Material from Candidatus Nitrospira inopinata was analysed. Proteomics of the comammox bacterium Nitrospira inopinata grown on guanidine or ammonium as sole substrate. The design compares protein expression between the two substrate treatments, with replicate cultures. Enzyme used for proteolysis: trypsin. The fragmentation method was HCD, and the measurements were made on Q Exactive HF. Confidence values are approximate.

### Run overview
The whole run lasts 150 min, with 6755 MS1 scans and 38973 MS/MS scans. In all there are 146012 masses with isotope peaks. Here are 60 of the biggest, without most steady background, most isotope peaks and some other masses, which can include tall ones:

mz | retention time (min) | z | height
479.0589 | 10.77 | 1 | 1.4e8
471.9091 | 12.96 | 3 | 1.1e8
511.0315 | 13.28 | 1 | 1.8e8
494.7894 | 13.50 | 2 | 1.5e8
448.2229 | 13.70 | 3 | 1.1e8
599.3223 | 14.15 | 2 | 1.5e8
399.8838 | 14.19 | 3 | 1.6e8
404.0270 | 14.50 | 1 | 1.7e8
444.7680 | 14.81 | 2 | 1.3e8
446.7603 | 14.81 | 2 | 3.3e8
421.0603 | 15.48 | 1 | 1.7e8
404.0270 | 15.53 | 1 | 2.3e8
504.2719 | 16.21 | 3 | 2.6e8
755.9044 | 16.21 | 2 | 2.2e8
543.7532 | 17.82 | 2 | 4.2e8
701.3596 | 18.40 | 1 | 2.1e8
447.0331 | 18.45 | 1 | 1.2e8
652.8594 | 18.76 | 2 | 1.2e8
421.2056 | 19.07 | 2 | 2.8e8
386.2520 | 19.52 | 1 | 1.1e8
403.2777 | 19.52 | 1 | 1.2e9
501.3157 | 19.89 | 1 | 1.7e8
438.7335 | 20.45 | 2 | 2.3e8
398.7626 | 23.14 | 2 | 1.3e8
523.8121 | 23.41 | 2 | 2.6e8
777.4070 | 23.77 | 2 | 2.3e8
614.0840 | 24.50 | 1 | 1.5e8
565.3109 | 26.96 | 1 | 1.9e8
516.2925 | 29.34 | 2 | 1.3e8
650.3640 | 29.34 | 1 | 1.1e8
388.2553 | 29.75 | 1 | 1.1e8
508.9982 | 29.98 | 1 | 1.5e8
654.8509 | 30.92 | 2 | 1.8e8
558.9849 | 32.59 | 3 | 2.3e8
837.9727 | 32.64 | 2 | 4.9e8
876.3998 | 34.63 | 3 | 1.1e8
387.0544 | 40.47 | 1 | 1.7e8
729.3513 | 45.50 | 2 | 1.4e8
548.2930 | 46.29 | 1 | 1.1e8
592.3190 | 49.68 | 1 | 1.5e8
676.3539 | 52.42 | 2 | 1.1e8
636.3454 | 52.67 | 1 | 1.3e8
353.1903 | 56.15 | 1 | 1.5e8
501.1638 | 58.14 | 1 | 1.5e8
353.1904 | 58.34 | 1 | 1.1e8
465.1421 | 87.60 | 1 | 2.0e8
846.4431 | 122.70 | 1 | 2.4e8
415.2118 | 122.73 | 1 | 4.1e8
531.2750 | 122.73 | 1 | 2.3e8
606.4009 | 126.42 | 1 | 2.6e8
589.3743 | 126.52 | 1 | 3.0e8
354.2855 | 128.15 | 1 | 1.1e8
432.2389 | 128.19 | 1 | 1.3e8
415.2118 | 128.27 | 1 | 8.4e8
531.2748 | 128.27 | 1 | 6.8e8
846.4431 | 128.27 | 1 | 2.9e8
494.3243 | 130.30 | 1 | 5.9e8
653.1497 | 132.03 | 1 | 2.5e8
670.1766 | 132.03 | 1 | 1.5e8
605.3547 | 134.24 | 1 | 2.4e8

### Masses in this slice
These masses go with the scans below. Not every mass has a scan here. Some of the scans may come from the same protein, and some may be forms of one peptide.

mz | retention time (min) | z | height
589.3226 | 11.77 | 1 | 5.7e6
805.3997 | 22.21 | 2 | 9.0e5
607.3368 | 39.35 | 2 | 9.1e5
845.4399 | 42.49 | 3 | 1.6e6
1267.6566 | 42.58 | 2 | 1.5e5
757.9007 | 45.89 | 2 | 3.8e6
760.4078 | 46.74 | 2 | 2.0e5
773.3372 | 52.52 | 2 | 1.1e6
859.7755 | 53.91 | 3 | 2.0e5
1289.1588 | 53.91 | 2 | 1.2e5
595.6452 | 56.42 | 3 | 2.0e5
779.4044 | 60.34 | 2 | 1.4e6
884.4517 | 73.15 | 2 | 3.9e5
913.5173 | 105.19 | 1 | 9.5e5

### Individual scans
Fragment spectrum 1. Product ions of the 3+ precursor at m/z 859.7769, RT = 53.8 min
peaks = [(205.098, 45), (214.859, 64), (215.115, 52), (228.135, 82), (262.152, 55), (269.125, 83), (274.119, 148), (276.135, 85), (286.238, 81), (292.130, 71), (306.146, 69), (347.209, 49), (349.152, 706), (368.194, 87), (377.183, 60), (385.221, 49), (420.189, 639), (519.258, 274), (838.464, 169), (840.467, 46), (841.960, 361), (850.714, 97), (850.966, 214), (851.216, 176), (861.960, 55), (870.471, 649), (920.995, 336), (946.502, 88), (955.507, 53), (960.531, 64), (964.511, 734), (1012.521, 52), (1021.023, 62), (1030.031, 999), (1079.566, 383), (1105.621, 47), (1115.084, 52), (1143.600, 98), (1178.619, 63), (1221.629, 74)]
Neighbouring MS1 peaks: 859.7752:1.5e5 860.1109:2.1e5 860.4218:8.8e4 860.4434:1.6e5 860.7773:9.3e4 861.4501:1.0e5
Proposed peptides:
1) [+43.0058]-TFGAVMSTGPNAGQVRGPVQVAFSR [possible]
Fragment annotation:
262.152,y2
960.531,y9
841.960,y16++
870.471,y17++
920.995,y18++
964.511,y19++
1030.031,y20++
1079.566,y21++
1115.084,y22++
1143.600,y23++
292.130,b2
349.152,b3
420.189,b4
519.258,b5
861.960,y17-NH3++
955.507,y19-H2O++
1021.023,y20-H2O++
274.119,b2-H2O
205.098,int(FG)
228.135,int(QV)
269.125,int(GPN)
276.135,int(FGA)
306.146,int(AFS)

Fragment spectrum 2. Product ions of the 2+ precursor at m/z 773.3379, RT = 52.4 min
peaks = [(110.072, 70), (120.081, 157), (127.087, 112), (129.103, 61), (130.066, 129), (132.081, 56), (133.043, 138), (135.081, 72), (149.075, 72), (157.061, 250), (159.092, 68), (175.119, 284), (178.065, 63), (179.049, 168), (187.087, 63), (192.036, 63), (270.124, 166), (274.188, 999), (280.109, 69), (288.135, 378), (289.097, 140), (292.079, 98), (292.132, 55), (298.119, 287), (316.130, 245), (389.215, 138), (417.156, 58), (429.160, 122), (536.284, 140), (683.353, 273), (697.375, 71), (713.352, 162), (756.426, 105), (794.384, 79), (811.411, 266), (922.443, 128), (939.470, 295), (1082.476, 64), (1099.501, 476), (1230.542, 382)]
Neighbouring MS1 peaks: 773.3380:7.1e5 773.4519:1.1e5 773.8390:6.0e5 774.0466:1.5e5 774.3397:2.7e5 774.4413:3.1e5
Proposed peptides:
1) EWMC[+57.0215]QQFFDVR [confident]
Fragment annotation:
175.119,y1
274.188,y2
389.215,y3
536.284,y4
683.353,y5
811.411,y6
939.470,y7
1099.501,y8
1230.542,y9
316.130,b2
794.384,y6-NH3
922.443,y7-NH3
1082.476,y8-NH3
298.119,b2-H2O
429.160,b3-H2O
288.135,a2
289.097,int(C[+57.0215]Q)
292.079,int(MC[+57.0215])
417.156,int(C[+57.0215]QQ)
120.081,immonium F
133.043,immonium C(cam)
159.092,immonium W

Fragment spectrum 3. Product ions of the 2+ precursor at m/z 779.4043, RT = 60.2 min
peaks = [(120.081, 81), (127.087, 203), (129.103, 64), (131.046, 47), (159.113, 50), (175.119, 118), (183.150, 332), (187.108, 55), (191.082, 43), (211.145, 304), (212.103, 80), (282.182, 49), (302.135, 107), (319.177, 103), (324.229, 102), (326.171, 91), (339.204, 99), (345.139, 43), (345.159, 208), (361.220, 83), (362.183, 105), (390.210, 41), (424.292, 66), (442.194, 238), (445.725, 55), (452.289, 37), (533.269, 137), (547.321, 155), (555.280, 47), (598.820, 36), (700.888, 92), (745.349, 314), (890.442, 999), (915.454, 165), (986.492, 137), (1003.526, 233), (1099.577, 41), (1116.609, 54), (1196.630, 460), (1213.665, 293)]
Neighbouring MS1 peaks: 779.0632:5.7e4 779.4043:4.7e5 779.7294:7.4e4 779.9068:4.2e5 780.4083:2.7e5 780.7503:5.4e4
Proposed peptides:
1) [+43.0058]-SVDPILPMDASITR [probable]
Fragment annotation:
175.119,y1
547.321,y5
890.442,y8
445.725,y8++
1003.526,y9
1116.609,y10
1213.665,y11
131.046,b1
345.139,b3
442.194,b4
555.280,b5
986.492,y9-NH3
1099.577,y10-NH3
1196.630,y11-NH3
598.820,y11-NH3++
212.103,b2-H2O
183.150,int(PI-CO)
211.145,int(PI)
324.229,int(PIL)
326.171,int(DPI)

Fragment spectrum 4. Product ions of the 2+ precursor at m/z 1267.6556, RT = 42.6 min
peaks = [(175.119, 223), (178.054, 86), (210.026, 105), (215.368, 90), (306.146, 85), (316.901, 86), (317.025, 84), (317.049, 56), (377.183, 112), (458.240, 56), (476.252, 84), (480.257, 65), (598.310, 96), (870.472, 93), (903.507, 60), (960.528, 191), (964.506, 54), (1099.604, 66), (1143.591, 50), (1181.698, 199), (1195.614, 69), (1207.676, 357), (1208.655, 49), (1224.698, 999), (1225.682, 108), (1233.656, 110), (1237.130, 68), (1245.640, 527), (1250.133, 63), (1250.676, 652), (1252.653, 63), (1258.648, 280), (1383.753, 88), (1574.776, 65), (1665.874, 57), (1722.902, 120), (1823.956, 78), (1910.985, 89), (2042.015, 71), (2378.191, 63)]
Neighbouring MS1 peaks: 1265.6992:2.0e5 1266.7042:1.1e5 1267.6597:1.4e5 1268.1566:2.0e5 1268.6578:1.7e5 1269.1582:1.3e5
Proposed peptides:
1) TFGAVMSTGPNAGQVRGPVQVAFSR [probable]
Fragment annotation:
175.119,y1
480.257,y4
903.507,y8
960.528,y9
870.472,y17++
964.506,y19++
1143.591,y23++
306.146,b3
377.183,b4
476.252,b5
1574.776,b16
1099.604,y10-NH3
1383.753,y13-NH3
1665.874,y16-NH3
1722.902,y17-NH3
1823.956,y18-NH3
1910.985,y19-NH3
2042.015,y20-NH3
458.240,b5-H2O
1258.648,parent-H2O++

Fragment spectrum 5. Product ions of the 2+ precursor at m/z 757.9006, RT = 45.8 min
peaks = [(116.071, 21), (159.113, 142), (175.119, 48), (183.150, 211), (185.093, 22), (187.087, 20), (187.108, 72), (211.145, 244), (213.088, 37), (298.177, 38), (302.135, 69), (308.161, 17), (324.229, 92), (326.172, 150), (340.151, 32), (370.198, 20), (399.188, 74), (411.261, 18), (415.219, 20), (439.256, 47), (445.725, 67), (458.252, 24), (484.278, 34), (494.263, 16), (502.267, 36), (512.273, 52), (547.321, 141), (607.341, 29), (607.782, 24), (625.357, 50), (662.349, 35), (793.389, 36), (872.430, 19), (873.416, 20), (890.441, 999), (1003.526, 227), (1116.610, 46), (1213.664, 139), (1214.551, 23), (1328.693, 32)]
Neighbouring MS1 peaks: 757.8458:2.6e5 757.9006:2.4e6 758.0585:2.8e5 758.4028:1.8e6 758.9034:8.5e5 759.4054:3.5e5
Against scan 3, the neutral mass is about 43.01 Da lighter. Shared peaks include that scan's y1, y5, y8, y8++, y9, y10 and y11. Moved by the same mass: scan 3's b3 to 302.135, b4 to 399.188, b5 to 512.273.
Proposed peptides:
1) SVDPILPMDASITR [confident]
Fragment annotation:
175.119,y1
547.321,y5
662.349,y6
793.389,y7
890.441,y8
445.725,y8++
1003.526,y9
502.267,y9++
1116.610,y10
1213.664,y11
607.341,y11++
1328.693,y12
187.108,b2
302.135,b3
399.188,b4
512.273,b5
625.357,b6
872.430,y8-H2O
873.416,y8-NH3
494.263,b5-H2O
159.113,a2
484.278,a5
183.150,int(PI-CO)
185.093,int(DP-CO)
211.145,int(PI)
213.088,int(DP)
324.229,int(PIL)
326.172,int(DPI)
439.256,int(DPIL)

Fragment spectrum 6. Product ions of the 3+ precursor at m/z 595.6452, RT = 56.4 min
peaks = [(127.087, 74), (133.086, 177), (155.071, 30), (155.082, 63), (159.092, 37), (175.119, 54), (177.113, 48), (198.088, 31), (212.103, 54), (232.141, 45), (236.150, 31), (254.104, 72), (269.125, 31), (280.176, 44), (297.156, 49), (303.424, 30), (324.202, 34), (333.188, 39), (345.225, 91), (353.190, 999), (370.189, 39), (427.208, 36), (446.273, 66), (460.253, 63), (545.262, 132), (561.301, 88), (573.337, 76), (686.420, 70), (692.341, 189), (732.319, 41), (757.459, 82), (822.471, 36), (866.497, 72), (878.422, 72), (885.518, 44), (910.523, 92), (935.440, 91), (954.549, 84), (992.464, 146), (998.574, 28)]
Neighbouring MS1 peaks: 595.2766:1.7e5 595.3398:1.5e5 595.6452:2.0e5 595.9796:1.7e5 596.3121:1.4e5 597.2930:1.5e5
Proposed peptides:
1) QAMLGC[+57.0215]APAQALLDLGR [confident]
Fragment annotation:
175.119,y1
232.141,y2
345.225,y3
460.253,y4
573.337,y5
686.420,y6
757.459,y7
885.518,y8
732.319,b7

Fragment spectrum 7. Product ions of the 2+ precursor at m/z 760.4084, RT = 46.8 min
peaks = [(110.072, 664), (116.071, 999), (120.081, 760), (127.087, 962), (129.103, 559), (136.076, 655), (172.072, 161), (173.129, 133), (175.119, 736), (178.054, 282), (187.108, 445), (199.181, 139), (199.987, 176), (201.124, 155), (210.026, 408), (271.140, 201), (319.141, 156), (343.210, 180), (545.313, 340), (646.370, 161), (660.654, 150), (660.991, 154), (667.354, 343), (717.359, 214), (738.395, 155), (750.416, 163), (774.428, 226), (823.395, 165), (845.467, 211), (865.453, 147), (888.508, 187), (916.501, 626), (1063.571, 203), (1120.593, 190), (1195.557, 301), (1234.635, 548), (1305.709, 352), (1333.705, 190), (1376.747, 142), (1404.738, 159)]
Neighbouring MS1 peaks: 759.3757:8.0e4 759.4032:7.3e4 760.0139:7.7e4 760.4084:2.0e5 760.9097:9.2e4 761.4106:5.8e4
Proposed peptides:
1) VRNYIQAAFGNVAP [confident]
Fragment annotation:
116.071,y1
187.108,y2
646.370,b5
774.428,b6
845.467,b7
916.501,b8
1063.571,b9
1120.593,b10
1234.635,b11
1333.705,b12
667.354,b12++
1404.738,b13
888.508,a8
1305.709,a12
1376.747,a13
172.072,int(GN)
271.140,int(QAA)
319.141,int(FGN)
120.081,immonium F
136.076,immonium Y

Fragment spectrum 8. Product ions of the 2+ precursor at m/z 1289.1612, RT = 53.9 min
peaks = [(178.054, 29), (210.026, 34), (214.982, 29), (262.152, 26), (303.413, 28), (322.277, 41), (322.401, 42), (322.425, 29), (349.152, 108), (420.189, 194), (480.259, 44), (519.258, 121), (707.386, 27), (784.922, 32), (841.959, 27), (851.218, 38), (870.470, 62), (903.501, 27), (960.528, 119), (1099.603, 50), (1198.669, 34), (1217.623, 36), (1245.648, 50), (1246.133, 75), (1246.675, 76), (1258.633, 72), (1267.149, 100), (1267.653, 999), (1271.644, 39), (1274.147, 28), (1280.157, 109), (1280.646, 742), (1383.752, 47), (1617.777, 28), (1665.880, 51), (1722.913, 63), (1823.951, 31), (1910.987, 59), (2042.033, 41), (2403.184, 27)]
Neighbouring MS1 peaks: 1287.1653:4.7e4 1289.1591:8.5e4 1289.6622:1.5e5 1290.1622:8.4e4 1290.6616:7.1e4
Proposed peptides:
1) [+43.0058]-TFGAVMSTGPNAGQVRGPVQVAFSR [possible]
Fragment annotation:
262.152,y2
480.259,y4
707.386,y6
903.501,y8
960.528,y9
841.959,y16++
870.470,y17++
349.152,b3
420.189,b4
519.258,b5
1617.777,b16
2403.184,b24
1099.603,y10-NH3
1198.669,y11-NH3
1383.752,y13-NH3
784.922,y15-NH3++
1665.880,y16-NH3
1722.913,y17-NH3
1823.951,y18-NH3
1910.987,y19-NH3
2042.033,y20-NH3
1280.157,parent-H2O++
1280.646,parent-NH3++

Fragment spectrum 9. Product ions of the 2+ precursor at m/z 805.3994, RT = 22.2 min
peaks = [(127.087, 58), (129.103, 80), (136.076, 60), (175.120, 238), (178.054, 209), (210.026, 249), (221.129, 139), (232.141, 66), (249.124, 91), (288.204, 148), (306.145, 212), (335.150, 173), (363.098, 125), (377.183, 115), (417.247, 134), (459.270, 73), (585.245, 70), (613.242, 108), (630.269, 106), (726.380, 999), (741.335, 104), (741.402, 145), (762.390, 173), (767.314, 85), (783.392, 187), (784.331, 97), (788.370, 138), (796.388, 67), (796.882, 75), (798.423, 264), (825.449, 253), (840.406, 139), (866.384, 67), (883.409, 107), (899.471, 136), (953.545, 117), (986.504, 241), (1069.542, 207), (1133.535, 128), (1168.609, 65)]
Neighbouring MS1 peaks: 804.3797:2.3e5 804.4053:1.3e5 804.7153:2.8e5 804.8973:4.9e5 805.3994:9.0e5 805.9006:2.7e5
Proposed peptides:
1) TFGAVM[+15.9949]STGPNAGQVR isolated at M+1 [confident]
Fragment annotation:
175.120,y1
459.270,y4
741.402,y7
798.423,y8
899.471,y9
986.504,y10
1133.535,y11
249.124,b2
306.145,b3
377.183,b4
1069.542,y11-CH4SO
1168.609,y12-CH4SO
221.129,a2
796.388,parent-NH3++

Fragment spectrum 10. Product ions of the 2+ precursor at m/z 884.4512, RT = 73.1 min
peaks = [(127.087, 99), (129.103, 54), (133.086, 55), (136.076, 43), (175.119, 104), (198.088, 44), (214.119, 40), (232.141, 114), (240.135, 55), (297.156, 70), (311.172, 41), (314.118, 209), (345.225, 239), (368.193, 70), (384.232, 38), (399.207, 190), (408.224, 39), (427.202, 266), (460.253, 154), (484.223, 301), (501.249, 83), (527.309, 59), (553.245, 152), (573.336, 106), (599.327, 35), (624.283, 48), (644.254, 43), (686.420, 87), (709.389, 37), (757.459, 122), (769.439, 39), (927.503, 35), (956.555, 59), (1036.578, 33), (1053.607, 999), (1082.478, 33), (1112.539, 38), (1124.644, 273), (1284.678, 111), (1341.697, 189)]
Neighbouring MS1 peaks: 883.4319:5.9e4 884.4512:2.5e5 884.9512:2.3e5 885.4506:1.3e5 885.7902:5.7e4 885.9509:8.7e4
Relative to scan 6, the neutral mass is about 17.03 Da lighter. Recurring here: scan 6's y1, y2, y3, y4, y5, y6 and y7.
Proposed peptides:
1) [-17.0265]-QAMLGC[+57.0215]APAQALLDLGR [confident]
Fragment annotation:
175.119,y1
232.141,y2
345.225,y3
460.253,y4
573.336,y5
686.420,y6
757.459,y7
956.555,y9
1053.607,y10
527.309,y10++
1124.644,y11
1284.678,y12
1341.697,y13
314.118,b3
427.202,b4
484.223,b5
644.254,b6
1082.478,b11
1036.578,y10-NH3
399.207,a4
240.135,int(APA)
297.156,int(PAQ)
368.193,int(APAQ)

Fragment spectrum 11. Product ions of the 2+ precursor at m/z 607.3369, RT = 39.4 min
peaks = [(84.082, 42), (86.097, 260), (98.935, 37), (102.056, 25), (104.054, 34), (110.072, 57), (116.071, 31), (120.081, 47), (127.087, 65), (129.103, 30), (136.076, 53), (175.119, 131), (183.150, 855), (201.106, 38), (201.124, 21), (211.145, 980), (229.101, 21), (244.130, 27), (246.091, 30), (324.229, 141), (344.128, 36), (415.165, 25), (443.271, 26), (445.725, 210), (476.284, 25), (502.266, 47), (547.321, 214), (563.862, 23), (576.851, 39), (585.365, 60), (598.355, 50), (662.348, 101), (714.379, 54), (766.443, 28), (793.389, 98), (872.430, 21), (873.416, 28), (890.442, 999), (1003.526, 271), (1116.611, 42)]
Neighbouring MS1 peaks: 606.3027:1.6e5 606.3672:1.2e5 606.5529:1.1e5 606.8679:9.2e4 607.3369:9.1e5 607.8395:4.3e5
Compared with scan 5, this peptide measures about 301.13 Da lighter. The peaks in common include that scan's y5, y6, y7, y8, y8++, y9, y9++ and y10. Moved by the same mass: that scan's b5 to 211.145 (b2 here), b6 to 324.229 (b3 here).
Proposed peptides:
1) PILPMDASITR [confident]
Fragment annotation:
175.119,y1
476.284,y4
547.321,y5
662.348,y6
793.389,y7
890.442,y8
445.725,y8++
1003.526,y9
502.266,y9++
1116.611,y10
211.145,b2
324.229,b3
872.430,y8-H2O
873.416,y8-NH3
183.150,a2
201.106,int(PM-CO)
201.124,int(SI)
229.101,int(PM)
344.128,int(PMD)
415.165,int(PMDA)
86.097,immonium L/I
104.054,immonium M

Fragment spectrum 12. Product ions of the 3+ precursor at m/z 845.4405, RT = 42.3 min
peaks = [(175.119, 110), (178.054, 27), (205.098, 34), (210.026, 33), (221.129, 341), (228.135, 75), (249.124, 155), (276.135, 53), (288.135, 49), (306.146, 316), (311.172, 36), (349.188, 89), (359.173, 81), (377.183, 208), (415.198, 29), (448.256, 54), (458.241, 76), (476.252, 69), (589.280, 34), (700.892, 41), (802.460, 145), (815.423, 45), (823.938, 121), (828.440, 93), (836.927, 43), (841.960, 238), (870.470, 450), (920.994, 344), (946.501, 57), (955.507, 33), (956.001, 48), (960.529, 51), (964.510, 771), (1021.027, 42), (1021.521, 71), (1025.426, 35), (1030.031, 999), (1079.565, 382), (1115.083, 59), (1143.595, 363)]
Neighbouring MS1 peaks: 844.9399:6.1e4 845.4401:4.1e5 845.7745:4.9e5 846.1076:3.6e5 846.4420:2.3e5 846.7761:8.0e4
The same neutral mass as scan 4, at another charge and at about the same time. Shared peaks include that scan's b3, b4, b5, y1, y9, y17++, y19++ and y23++.
Proposed peptides:
1) TFGAVMSTGPNAGQVRGPVQVAFSR [probable]
Fragment annotation:
175.119,y1
960.529,y9
700.892,y13++
841.960,y16++
870.470,y17++
920.994,y18++
964.510,y19++
1030.031,y20++
1079.565,y21++
1115.083,y22++
1143.595,y23++
249.124,b2
306.146,b3
377.183,b4
476.252,b5
955.507,y19-H2O++
956.001,y19-NH3++
1021.027,y20-H2O++
1021.521,y20-NH3++
288.135,b3-H2O
359.173,b4-H2O
458.241,b5-H2O
589.280,b6-H2O
221.129,a2
349.188,a4
448.256,a5
205.098,int(FG)
228.135,int(QV)
276.135,int(FGA)

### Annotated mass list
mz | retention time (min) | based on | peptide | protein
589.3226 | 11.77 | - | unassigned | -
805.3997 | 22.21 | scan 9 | TFGAVM[+15.9949]STGPNAGQVR isolated at M+1 | CRISPR-associated protein Csd2 (A0A0S4KSV4)
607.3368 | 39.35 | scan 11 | PILPMDASITR | CRISPR-associated protein Csd2 (A0A0S4KSV4)
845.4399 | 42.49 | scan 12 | TFGAVMSTGPNAGQVRGPVQVAFSR | CRISPR-associated protein Csd2 (A0A0S4KSV4)
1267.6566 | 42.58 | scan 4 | TFGAVMSTGPNAGQVRGPVQVAFSR | CRISPR-associated protein Csd2 (A0A0S4KSV4)
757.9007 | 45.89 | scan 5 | SVDPILPMDASITR | CRISPR-associated protein Csd2 (A0A0S4KSV4)
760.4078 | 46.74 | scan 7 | VRNYIQAAFGNVAP | CRISPR-associated protein Csd2 (A0A0S4KSV4)
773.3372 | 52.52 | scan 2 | EWMC[+57.0215]QQFFDVR | CRISPR-associated protein Csd2 (A0A0S4KSV4)
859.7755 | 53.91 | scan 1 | [+43.0058]-TFGAVMSTGPNAGQVRGPVQVAFSR (only a guess) | CRISPR-associated protein Csd2 (A0A0S4KSV4), if the peptide is right
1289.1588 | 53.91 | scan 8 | [+43.0058]-TFGAVMSTGPNAGQVRGPVQVAFSR (only a guess) | CRISPR-associated protein Csd2 (A0A0S4KSV4), if the peptide is right
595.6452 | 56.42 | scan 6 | QAMLGC[+57.0215]APAQALLDLGR | CRISPR-associated protein Csd2 (A0A0S4KSV4)
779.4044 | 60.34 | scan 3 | [+43.0058]-SVDPILPMDASITR | CRISPR-associated protein Csd2 (A0A0S4KSV4)
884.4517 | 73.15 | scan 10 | [-17.0265]-QAMLGC[+57.0215]APAQALLDLGR | CRISPR-associated protein Csd2 (A0A0S4KSV4)
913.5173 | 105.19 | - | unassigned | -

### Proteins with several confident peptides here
- Scans 2, 3, 4, 5, 6, 7, 9, 10, 11 and 12: 7 peptides of CRISPR-associated protein Csd2 (NITINOP_2581, A0A0S4KSV4, Candidatus Nitrospira). These scans cover residues 51-64, 104-153 and 261-277 of its 332 residues. Scans 1 and 8 may belong here too.